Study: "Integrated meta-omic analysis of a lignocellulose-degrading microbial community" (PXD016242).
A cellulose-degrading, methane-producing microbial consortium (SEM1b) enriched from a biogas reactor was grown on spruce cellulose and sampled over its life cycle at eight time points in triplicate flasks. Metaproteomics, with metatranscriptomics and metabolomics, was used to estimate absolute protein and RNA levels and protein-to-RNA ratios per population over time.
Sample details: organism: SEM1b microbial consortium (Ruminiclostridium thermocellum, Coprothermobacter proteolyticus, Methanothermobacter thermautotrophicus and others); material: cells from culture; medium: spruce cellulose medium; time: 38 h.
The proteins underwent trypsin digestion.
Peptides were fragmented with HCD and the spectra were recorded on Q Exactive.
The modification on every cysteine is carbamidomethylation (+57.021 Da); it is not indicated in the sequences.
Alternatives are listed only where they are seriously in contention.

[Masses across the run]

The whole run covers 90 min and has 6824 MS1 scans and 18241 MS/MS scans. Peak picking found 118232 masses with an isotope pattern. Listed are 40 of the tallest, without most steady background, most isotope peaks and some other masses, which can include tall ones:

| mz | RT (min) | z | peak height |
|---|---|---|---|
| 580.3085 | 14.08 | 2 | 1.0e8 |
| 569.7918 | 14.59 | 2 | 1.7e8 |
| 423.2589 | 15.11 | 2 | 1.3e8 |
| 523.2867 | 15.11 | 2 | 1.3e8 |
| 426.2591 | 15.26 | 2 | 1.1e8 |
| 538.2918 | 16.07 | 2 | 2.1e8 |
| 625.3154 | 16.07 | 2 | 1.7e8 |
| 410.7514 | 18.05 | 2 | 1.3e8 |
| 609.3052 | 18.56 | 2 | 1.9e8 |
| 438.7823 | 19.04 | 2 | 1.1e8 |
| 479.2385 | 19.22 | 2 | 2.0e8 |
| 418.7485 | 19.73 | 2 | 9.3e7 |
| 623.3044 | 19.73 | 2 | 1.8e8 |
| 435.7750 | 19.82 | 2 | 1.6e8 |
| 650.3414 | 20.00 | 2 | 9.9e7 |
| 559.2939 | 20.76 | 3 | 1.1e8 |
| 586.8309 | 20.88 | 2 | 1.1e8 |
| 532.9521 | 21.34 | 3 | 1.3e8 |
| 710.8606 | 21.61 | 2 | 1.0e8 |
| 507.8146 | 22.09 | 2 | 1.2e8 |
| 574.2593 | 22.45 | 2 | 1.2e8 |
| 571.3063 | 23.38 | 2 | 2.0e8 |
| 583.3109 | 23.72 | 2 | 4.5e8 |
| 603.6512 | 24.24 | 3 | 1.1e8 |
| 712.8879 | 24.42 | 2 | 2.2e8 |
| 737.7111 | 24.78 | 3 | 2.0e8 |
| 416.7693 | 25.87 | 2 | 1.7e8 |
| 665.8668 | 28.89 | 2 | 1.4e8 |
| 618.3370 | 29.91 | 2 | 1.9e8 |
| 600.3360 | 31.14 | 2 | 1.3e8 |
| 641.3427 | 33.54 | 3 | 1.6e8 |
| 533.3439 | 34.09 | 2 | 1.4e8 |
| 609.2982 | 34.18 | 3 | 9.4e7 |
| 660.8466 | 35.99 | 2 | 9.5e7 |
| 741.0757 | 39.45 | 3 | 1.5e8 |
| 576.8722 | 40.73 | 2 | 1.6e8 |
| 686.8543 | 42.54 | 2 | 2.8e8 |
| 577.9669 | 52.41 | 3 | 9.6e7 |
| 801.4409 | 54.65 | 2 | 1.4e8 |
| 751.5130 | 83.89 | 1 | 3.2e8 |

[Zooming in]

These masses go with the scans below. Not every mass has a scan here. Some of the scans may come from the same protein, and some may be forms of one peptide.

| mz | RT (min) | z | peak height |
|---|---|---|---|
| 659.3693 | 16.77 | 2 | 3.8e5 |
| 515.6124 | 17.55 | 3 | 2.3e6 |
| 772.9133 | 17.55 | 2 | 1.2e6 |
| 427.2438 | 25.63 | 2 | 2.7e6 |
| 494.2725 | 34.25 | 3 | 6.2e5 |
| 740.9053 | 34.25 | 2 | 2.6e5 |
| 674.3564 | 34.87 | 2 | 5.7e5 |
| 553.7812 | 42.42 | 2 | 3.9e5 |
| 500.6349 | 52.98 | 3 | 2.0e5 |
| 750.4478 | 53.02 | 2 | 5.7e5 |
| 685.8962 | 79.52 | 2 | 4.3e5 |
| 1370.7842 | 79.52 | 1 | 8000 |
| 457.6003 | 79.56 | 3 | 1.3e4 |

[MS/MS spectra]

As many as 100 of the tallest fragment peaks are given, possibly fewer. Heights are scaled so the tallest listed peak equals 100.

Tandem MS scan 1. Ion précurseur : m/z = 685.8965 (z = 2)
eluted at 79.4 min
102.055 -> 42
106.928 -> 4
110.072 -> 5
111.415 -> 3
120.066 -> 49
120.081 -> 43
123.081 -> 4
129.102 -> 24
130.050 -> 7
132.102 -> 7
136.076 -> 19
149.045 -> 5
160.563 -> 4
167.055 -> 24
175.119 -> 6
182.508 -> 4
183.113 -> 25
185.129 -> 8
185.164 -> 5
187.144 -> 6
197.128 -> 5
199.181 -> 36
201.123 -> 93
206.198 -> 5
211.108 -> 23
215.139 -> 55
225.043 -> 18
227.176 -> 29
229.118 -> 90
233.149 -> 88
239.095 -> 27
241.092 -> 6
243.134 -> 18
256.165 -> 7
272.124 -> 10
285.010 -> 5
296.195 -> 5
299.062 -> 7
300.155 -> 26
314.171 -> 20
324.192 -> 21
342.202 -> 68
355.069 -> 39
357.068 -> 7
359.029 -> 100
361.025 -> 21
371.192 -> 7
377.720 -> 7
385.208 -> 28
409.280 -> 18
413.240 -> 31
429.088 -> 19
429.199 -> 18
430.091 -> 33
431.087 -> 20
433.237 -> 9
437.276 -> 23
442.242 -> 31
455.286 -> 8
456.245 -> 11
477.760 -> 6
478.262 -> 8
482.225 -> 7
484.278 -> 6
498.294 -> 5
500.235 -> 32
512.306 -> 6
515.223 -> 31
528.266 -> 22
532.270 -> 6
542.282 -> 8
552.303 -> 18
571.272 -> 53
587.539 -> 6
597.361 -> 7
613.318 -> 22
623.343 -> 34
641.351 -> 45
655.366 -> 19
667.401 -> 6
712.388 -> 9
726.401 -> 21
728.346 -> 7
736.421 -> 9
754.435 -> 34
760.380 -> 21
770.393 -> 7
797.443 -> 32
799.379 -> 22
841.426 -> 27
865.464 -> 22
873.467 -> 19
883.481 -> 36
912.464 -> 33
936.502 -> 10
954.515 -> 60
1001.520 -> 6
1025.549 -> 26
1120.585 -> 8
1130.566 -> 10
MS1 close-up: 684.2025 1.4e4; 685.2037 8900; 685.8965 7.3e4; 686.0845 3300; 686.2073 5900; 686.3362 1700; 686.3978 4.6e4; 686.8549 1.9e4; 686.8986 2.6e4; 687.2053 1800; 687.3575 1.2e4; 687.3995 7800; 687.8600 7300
Likeliest peptide: EVLIDAIEAALIT [99%]
From: Transcription termination/antitermination protein NusA (nusA, L7VMW8, Thermoclostridium stercorarium)
Explained peaks: [(102.055, "a_1"), (120.066, "y_1"), (201.123, "a_2"), (211.108, "b_2-H2O"), (215.139, "y_2-H2O"), (229.118, "b_2"), (233.149, "y_2"), (256.165, "int. AAL"), (272.124, "int. EAA"), (300.155, "int. IDA"), (314.171, "int. AIE"), (324.192, "b_3-H2O"), (342.202, "b_3"), (385.208, "int. AIEA"), (413.240, "int. LIDA"), (429.199, "int. DAIE"), (437.276, "b_4-H2O"), (455.286, "b_4"), (552.303, "b_5-H2O"), (623.343, "b_6-H2O"), (641.351, "b_6"), (736.421, "b_7-H2O"), (754.435, "b_7"), (865.464, "b_8-H2O"), (883.481, "b_8"), (936.502, "b_9-H2O"), (954.515, "b_9"), (1025.549, "b_10")]

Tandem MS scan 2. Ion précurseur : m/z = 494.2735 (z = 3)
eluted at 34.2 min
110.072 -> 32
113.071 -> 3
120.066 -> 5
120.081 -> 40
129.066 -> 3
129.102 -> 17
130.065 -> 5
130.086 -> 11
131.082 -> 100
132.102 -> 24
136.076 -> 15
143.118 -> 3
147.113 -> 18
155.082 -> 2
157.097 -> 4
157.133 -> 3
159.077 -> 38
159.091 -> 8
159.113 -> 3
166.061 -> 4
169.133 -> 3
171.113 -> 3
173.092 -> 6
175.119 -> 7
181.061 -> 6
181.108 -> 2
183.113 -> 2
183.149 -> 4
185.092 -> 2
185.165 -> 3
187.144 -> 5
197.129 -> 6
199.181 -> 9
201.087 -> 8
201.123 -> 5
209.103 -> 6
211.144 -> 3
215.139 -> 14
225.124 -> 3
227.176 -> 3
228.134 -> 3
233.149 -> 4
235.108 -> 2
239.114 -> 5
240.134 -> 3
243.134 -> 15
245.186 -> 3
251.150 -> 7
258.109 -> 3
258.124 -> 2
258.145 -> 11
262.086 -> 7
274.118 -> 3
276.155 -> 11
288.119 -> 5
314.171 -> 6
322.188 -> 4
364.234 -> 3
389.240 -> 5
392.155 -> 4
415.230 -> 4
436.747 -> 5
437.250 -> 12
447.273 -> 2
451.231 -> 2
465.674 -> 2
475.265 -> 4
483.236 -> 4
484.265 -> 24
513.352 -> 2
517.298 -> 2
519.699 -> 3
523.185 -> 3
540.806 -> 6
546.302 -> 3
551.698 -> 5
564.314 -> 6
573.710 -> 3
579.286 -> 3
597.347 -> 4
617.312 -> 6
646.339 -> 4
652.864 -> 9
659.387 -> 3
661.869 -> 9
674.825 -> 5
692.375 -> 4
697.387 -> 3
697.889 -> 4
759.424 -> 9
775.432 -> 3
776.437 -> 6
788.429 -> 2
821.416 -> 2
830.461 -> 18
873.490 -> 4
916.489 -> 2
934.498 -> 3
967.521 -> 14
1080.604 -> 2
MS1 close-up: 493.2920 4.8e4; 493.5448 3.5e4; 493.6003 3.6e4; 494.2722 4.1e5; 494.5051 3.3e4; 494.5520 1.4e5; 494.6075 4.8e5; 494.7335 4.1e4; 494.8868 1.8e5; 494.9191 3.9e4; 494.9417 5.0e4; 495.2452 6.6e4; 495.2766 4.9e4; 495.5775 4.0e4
Likeliest peptide: SAELIHALEQIEK [99%]
From: Transcription termination/antitermination protein NusA (nusA, L7VMW8, Thermoclostridium stercorarium)
Explained peaks: [(110.072, "immonium H"), (129.102, "y_1-H2O"), (130.086, "y_1-NH3"), (131.082, "a_2"), (147.113, "y_1"), (159.077, "b_2"), (173.092, "int. AE-CO"), (181.108, "int. HA-CO"), (199.181, "int. LI-CO"), (201.087, "int. AE"), (209.103, "int. HA"), (215.139, "int. EL-CO"), (225.124, "int. EL-H2O"), (227.176, "int. LI"), (243.134, "int. EL"), (251.150, "int. IH"), (258.109, "int. EQ"), (258.145, "y_2-H2O"), (276.155, "y_2"), (288.119, "b_3"), (314.171, "int. AEL"), (322.188, "int. IHA"), (364.234, "int. LIH"), (389.240, "y_3"), (451.231, "int. HALE"), (484.265, "y_8++"), (517.298, "y_4"), (540.806, "y_9++"), (597.347, "y_10++"), (646.339, "y_5"), (652.864, "y_11-H2O++"), (661.869, "y_11++"), (697.387, "y_12++"), (697.889, "y_12++ M+1"), (759.424, "y_6"), (830.461, "y_7"), (967.521, "y_8"), (1080.604, "y_9")]

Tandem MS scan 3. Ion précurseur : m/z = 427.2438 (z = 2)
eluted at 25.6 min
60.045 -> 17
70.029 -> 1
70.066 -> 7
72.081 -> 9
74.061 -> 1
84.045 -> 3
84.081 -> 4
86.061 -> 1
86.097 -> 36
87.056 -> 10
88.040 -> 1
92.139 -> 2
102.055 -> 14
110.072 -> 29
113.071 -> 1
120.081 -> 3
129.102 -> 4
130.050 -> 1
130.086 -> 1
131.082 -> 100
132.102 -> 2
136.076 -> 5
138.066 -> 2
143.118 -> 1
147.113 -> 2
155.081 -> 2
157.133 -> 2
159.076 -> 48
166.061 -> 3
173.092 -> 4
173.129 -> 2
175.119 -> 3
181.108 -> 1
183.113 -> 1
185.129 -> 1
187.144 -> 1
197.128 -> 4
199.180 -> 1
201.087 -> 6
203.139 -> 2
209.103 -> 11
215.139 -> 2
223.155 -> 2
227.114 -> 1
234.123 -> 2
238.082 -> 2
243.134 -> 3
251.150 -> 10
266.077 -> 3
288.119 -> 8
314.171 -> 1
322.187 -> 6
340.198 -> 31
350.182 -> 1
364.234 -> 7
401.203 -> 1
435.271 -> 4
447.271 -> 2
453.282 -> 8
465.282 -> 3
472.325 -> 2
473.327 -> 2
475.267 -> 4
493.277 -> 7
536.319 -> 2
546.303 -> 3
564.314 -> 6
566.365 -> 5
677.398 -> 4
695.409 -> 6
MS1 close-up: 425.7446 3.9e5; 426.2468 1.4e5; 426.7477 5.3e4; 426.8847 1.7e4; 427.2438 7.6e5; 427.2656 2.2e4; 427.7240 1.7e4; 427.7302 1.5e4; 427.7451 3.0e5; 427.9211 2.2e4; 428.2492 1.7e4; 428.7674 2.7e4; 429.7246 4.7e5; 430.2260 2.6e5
Compared with scan 2, this peptide measures about 627.33 Da lighter. The peaks in common include that scan's b_2 and b_3. Moved by the same mass: that scan's y_6 to 132.102 (y_1 here), y_7 to 203.139 (y_2 here), y_8 to 340.198 (y_3 here), y_9 to 453.282 (y_4 here).
Likeliest peptide: SAELIHAL [99%]
From: Transcription termination/antitermination protein NusA (nusA, L7VMW8, Thermoclostridium stercorarium)
Explained peaks: [(60.045, "a_1"), (84.045, "immonium E-H2O"), (86.097, "immonium L/I"), (102.055, "immonium E"), (110.072, "immonium H"), (131.082, "a_2"), (132.102, "y_1"), (159.076, "b_2"), (173.092, "int. AE-CO"), (181.108, "int. HA-CO"), (185.129, "y_2-H2O"), (201.087, "int. AE"), (203.139, "y_2"), (209.103, "int. HA"), (215.139, "int. EL-CO"), (223.155, "int. IH-CO"), (243.134, "int. EL"), (251.150, "int. IH"), (288.119, "b_3"), (314.171, "int. AEL"), (322.187, "y_3-H2O"), (340.198, "y_3"), (364.234, "int. LIH"), (401.203, "b_4"), (435.271, "y_4-H2O"), (453.282, "y_4"), (493.277, "int. ELIH"), (566.365, "y_5"), (677.398, "y_6-H2O"), (695.409, "y_6")]

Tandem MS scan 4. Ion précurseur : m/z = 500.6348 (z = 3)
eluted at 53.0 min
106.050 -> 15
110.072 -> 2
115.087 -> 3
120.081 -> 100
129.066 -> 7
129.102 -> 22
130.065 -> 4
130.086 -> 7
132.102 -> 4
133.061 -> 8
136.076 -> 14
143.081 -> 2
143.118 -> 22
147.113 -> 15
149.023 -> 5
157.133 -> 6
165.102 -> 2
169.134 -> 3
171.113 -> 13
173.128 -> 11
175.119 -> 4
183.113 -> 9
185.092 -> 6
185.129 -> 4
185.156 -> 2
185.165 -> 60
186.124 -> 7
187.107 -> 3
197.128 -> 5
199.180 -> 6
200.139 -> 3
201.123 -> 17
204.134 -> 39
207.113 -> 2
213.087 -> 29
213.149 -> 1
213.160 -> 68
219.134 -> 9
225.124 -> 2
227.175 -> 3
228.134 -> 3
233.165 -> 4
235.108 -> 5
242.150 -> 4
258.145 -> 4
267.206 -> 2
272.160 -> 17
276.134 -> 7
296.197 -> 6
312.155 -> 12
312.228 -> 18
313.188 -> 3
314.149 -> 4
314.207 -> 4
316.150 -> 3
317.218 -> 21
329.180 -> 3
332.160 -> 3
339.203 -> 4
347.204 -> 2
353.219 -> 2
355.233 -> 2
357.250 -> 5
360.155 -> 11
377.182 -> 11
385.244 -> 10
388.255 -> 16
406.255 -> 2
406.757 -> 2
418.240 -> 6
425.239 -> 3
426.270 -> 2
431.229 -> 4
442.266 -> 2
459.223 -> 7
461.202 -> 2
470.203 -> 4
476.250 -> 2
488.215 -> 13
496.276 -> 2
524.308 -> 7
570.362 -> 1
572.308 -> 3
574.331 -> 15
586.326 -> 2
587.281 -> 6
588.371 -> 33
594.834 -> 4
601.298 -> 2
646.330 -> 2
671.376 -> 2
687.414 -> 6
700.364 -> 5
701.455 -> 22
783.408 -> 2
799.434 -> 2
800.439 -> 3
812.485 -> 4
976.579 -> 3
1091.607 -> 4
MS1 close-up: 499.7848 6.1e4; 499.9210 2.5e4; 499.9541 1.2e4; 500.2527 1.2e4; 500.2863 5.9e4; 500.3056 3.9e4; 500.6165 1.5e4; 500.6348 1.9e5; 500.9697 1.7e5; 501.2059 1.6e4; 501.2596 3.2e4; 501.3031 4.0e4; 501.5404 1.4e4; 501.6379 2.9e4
Likeliest peptide: VIVPDFQLSLAIGK [99%]
From: Transcription termination/antitermination protein NusA (nusA, L7VMW8, Thermoclostridium stercorarium)
Explained peaks: [(120.081, "immonium F"), (129.102, "y_1-H2O"), (130.086, "y_1-NH3"), (143.118, "int. IG-CO"), (147.113, "y_1"), (157.133, "int. LA-CO"), (169.134, "int. VP-CO"), (171.113, "int. IG"), (173.128, "int. LS-CO"), (183.113, "int. LS-H2O"), (185.092, "int. PD-CO"), (185.129, "int. LA"), (185.165, "a_2"), (186.124, "y_2-H2O"), (187.107, "y_2-NH3"), (197.128, "int. VP"), (201.123, "int. LS"), (204.134, "y_2"), (213.087, "int. PD"), (213.160, "b_2"), (242.150, "int. QL"), (272.160, "int. SLA"), (276.134, "int. FQ"), (296.197, "int. LSL-H2O"), (312.155, "int. VPD"), (312.228, "b_3"), (314.207, "int. LSL"), (317.218, "y_3"), (329.180, "int. QLS"), (355.233, "int. LAIG"), (360.155, "int. PDF"), (385.244, "int. LSLA"), (388.255, "y_4"), (406.255, "y_8-H2O++"), (425.239, "int. IVPD"), (442.266, "int. QLSL"), (459.223, "int. VPDF"), (476.250, "int. FQLS"), (488.215, "int. PDFQ"), (524.308, "b_5"), (570.362, "y_6-H2O"), (586.326, "y_11-NH3++"), (588.371, "y_6"), (594.834, "y_11++"), (601.298, "int. PDFQL"), (671.376, "b_6"), (701.455, "y_7"), (799.434, "b_7"), (812.485, "y_8-NH3"), (976.579, "y_9"), (1091.607, "y_10")]

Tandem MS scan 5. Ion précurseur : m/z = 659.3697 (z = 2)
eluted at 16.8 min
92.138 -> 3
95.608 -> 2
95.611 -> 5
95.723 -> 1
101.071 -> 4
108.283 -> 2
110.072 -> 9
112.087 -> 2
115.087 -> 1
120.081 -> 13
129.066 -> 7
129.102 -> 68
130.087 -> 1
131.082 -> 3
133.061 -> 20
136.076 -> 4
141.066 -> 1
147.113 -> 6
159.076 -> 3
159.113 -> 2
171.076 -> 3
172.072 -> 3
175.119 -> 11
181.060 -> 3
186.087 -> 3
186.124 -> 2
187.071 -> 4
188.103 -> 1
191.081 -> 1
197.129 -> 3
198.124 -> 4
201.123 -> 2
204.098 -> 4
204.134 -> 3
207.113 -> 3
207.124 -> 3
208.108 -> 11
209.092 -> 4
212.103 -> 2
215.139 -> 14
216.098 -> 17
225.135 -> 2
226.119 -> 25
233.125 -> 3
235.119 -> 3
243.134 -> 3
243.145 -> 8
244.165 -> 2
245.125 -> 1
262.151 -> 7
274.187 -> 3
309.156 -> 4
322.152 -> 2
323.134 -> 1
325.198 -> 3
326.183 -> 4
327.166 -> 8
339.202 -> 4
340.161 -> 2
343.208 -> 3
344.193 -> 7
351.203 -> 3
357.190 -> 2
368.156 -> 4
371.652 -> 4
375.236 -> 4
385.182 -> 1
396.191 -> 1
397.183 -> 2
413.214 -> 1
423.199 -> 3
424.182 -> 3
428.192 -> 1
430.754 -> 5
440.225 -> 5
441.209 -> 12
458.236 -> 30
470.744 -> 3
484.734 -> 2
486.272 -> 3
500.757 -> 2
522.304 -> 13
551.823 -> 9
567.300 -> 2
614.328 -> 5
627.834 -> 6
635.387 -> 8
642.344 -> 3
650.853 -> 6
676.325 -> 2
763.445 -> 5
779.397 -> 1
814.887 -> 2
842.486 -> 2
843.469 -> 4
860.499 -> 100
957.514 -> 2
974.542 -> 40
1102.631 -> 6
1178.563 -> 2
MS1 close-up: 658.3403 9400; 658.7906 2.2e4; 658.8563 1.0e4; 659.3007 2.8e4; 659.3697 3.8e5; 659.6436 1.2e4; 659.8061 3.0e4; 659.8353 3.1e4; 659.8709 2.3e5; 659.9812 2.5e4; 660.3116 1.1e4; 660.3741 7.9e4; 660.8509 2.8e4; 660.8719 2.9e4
Likeliest peptide: TNKNPQIFISR [99%]
From: Transcription termination/antitermination protein NusA (nusA, L7VMW8, Thermoclostridium stercorarium)
Explained peaks: [(101.071, "immonium Q"), (112.087, "immonium R-NH3"), (120.081, "immonium F"), (175.119, "y_1"), (188.103, "a_2"), (198.124, "int. PQ-CO"), (201.123, "int. IS"), (212.103, "int. NP"), (216.098, "b_2"), (226.119, "int. PQ"), (243.145, "int. NK"), (245.125, "y_2-NH3"), (262.151, "y_2"), (326.183, "b_3-H2O"), (327.166, "b_3-NH3"), (339.202, "int. PQI"), (340.161, "int. NPQ"), (344.193, "b_3"), (357.190, "int. NKN"), (375.236, "y_3"), (430.754, "y_7++"), (440.225, "b_4-H2O"), (441.209, "b_4-NH3"), (458.236, "b_4"), (486.272, "int. PQIF"), (522.304, "y_4"), (551.823, "y_9++"), (635.387, "y_5"), (650.853, "parent-NH3++"), (763.445, "y_6"), (779.397, "b_7-NH3"), (842.486, "y_7-H2O"), (843.469, "y_7-NH3"), (860.499, "y_7"), (957.514, "y_8-NH3"), (974.542, "y_8"), (1102.631, "y_9")]

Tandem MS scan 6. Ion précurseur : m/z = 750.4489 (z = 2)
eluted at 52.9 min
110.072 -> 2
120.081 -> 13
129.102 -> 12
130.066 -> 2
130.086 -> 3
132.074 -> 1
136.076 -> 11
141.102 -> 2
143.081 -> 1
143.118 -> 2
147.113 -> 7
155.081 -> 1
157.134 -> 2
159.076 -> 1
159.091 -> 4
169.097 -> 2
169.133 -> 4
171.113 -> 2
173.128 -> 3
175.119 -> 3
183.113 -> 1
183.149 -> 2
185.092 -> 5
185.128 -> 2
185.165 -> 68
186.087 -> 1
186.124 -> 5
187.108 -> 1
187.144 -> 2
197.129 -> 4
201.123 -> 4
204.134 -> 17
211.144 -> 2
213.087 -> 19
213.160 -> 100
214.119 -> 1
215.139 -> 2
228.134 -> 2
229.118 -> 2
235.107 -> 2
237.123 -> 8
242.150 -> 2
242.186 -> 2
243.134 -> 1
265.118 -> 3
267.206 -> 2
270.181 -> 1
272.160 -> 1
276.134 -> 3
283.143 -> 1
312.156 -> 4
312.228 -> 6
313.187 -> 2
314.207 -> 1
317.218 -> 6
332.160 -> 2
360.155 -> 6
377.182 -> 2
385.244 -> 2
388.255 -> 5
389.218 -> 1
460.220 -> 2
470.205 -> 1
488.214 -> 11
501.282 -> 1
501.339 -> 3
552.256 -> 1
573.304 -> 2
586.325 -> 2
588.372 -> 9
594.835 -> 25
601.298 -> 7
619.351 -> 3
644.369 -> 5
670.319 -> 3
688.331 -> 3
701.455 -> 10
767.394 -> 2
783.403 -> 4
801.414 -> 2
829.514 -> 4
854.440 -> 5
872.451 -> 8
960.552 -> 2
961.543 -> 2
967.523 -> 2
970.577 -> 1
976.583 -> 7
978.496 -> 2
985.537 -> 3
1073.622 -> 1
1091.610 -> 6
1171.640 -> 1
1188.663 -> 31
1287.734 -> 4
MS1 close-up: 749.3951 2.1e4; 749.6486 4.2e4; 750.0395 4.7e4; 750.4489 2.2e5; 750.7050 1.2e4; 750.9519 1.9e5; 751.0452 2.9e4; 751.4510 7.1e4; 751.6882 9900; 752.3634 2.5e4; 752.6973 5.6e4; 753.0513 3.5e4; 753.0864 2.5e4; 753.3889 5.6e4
The same neutral mass as scan 4, at another charge and at about the same time. Shared peaks include that scan's y_2, y_3, y_4, y_6, y_7, y_9, y_10 and y_11++.
Likeliest peptide: VIVPDFQLSLAIGK [99%]
From: Transcription termination/antitermination protein NusA (nusA, L7VMW8, Thermoclostridium stercorarium)
Explained peaks: [(120.081, "immonium F"), (129.102, "y_1-H2O"), (130.086, "y_1-NH3"), (143.118, "int. IG-CO"), (147.113, "y_1"), (157.134, "int. LA-CO"), (169.133, "int. VP-CO"), (171.113, "int. IG"), (173.128, "int. LS-CO"), (183.113, "int. LS-H2O"), (185.092, "int. PD-CO"), (185.128, "int. LA"), (185.165, "a_2"), (186.124, "y_2-H2O"), (187.108, "y_2-NH3"), (197.129, "int. VP"), (201.123, "int. LS"), (204.134, "y_2"), (213.087, "int. PD"), (213.160, "b_2"), (242.150, "int. QL"), (272.160, "int. SLA"), (276.134, "int. FQ"), (312.156, "int. VPD"), (312.228, "b_3"), (314.207, "int. LSL"), (317.218, "y_3"), (360.155, "int. PDF"), (385.244, "int. LSLA"), (388.255, "y_4"), (389.218, "int. FQL"), (488.214, "int. PDFQ"), (501.339, "y_5"), (586.325, "y_11-NH3++"), (588.372, "y_6"), (594.835, "y_11++"), (601.298, "int. PDFQL"), (644.369, "y_12++"), (688.331, "int. PDFQLS"), (701.455, "y_7"), (829.514, "y_8"), (976.583, "y_9"), (1091.610, "y_10"), (1171.640, "y_11-NH3"), (1188.663, "y_11"), (1287.734, "y_12")]

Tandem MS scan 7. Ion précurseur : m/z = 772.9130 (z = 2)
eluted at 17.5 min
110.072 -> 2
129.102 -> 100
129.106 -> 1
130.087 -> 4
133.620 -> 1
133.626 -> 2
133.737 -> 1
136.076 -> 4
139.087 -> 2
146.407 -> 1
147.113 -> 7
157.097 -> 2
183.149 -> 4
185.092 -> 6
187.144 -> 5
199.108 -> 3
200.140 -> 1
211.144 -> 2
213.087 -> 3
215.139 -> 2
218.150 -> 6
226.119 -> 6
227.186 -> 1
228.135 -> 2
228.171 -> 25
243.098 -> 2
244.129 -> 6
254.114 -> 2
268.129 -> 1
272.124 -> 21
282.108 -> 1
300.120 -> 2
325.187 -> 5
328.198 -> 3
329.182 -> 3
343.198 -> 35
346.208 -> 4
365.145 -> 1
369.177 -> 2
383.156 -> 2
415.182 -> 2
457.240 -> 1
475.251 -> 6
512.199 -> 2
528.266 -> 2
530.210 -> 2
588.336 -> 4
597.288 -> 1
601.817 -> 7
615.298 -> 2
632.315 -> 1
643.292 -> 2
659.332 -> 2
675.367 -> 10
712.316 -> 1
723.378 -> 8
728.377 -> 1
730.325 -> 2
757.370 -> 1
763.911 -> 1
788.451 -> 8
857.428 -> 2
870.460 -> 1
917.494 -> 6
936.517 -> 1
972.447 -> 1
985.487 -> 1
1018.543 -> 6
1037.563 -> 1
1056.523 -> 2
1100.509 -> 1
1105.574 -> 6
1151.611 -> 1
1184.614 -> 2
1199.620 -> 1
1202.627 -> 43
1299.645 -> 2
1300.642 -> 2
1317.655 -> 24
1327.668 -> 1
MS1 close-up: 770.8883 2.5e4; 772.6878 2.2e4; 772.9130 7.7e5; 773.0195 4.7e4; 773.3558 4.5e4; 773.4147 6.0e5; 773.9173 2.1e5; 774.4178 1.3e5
Likeliest peptide: VKDP(ox)ATELSLEQAK [45%]
From: Transcription termination/antitermination protein NusA (nusA, L7VMW8, Thermoclostridium stercorarium), if the peptide is right
Explained peaks: [(129.102, "y_1-H2O"), (130.087, "y_1-NH3"), (147.113, "y_1"), (157.097, "int. P(ox)A-CO"), (185.092, "int. P(ox)A"), (200.140, "y_2-H2O"), (211.144, "b_2-NH3"), (218.150, "y_2"), (228.171, "b_2"), (244.129, "int. KD"), (300.120, "int. DP(ox)A"), (325.187, "b_3-H2O"), (328.198, "y_3-H2O"), (329.182, "y_3-NH3"), (343.198, "b_3"), (346.208, "y_3"), (415.182, "int. P(ox)ATE"), (457.240, "y_4-H2O"), (475.251, "y_4"), (528.266, "int. P(ox)ATEL"), (588.336, "y_5"), (601.817, "y_11++"), (615.298, "int. P(ox)ATELS"), (659.332, "y_12++"), (675.367, "y_6"), (723.378, "y_13++"), (757.370, "b_7"), (763.911, "parent-H2O++"), (788.451, "y_7"), (870.460, "b_8"), (917.494, "y_8"), (1018.543, "y_9"), (1184.614, "y_11-H2O"), (1199.620, "b_11"), (1202.627, "y_11"), (1299.645, "y_12-H2O"), (1300.642, "y_12-H2O M+1"), (1317.655, "y_12"), (1327.668, "b_12")]

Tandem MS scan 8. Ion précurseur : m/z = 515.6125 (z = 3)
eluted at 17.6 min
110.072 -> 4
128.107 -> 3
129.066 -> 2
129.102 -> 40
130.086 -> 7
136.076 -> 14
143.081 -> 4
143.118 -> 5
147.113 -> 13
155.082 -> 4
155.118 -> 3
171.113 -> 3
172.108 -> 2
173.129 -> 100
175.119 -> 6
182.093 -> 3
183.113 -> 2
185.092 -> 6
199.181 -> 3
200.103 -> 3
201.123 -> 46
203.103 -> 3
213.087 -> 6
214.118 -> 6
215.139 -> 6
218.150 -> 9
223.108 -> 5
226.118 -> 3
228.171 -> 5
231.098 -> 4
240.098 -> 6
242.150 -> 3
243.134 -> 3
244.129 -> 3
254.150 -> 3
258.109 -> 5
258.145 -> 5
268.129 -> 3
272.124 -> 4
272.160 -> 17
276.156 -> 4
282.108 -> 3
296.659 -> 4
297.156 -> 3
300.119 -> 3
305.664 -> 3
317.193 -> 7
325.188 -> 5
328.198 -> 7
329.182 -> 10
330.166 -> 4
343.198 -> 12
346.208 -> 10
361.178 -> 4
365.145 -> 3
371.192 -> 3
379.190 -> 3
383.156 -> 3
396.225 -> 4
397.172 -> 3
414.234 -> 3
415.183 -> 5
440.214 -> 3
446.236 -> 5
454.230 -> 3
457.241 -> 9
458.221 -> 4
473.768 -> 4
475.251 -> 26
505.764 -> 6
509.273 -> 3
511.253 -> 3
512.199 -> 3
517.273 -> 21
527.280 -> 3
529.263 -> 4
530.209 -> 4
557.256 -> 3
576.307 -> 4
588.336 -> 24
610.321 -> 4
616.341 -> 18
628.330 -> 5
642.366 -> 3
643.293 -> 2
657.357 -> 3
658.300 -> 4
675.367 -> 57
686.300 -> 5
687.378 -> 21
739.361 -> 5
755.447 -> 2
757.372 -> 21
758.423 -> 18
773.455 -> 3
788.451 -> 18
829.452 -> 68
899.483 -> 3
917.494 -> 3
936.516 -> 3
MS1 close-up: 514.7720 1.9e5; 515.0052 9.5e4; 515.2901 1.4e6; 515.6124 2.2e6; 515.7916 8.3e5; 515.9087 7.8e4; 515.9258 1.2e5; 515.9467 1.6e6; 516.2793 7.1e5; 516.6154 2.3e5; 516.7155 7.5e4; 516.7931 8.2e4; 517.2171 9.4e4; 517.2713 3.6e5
Likeliest peptide: VKDP(ox)ATELSLEQAK [75%]
From: Transcription termination/antitermination protein NusA (nusA, L7VMW8, Thermoclostridium stercorarium), if the peptide is right
Explained peaks: [(129.102, "y_1-H2O"), (130.086, "y_1-NH3"), (147.113, "y_1"), (201.123, "y_2-NH3"), (218.150, "y_2"), (228.171, "b_2"), (300.119, "int. DP(ox)A"), (305.664, "b_6-H2O++"), (325.188, "b_3-H2O"), (328.198, "y_3-H2O"), (329.182, "y_3-NH3"), (330.166, "int. ELS"), (343.198, "b_3"), (346.208, "y_3"), (371.192, "int. LEQ"), (379.190, "b_7++"), (415.183, "int. P(ox)ATE"), (457.241, "y_4-H2O"), (458.221, "y_4-NH3"), (475.251, "y_4"), (509.273, "b_5-H2O"), (527.280, "b_5"), (588.336, "y_5"), (610.321, "b_6-H2O"), (628.330, "b_6"), (657.357, "y_6-H2O"), (675.367, "y_6"), (739.361, "b_7-H2O"), (757.372, "b_7"), (788.451, "y_7"), (899.483, "y_8-H2O"), (917.494, "y_8")]

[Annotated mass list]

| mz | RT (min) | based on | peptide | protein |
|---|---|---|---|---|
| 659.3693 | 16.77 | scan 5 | TNKNPQIFISR | nusA |
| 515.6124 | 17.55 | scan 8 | VKDP(ox)ATELSLEQAK (uncertain) | nusA, if the peptide is right |
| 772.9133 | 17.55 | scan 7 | VKDP(ox)ATELSLEQAK (only a guess) | nusA, if the peptide is right |
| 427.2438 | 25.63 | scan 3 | SAELIHAL | nusA |
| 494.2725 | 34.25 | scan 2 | SAELIHALEQIEK | nusA |
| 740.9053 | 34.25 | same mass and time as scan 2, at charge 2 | SAELIHALEQIEK | nusA |
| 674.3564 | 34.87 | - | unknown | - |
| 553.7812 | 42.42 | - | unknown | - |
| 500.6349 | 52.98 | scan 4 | VIVPDFQLSLAIGK | nusA |
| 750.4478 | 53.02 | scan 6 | VIVPDFQLSLAIGK | nusA |
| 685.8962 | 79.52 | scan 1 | EVLIDAIEAALIT | nusA |
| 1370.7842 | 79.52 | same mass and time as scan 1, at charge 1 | EVLIDAIEAALIT | nusA |
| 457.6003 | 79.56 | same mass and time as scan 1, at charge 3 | EVLIDAIEAALIT | nusA |

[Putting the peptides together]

- Scans 1, 2, 3, 4, 5 and 6: 5 peptides of Transcription termination/antitermination protein NusA (nusA, L7VMW8, Thermoclostridium stercorarium). These scans cover residues 2-14, 21-33, 188-198 and 306-319 of its 377 residues. Scans 7 and 8 may belong here too.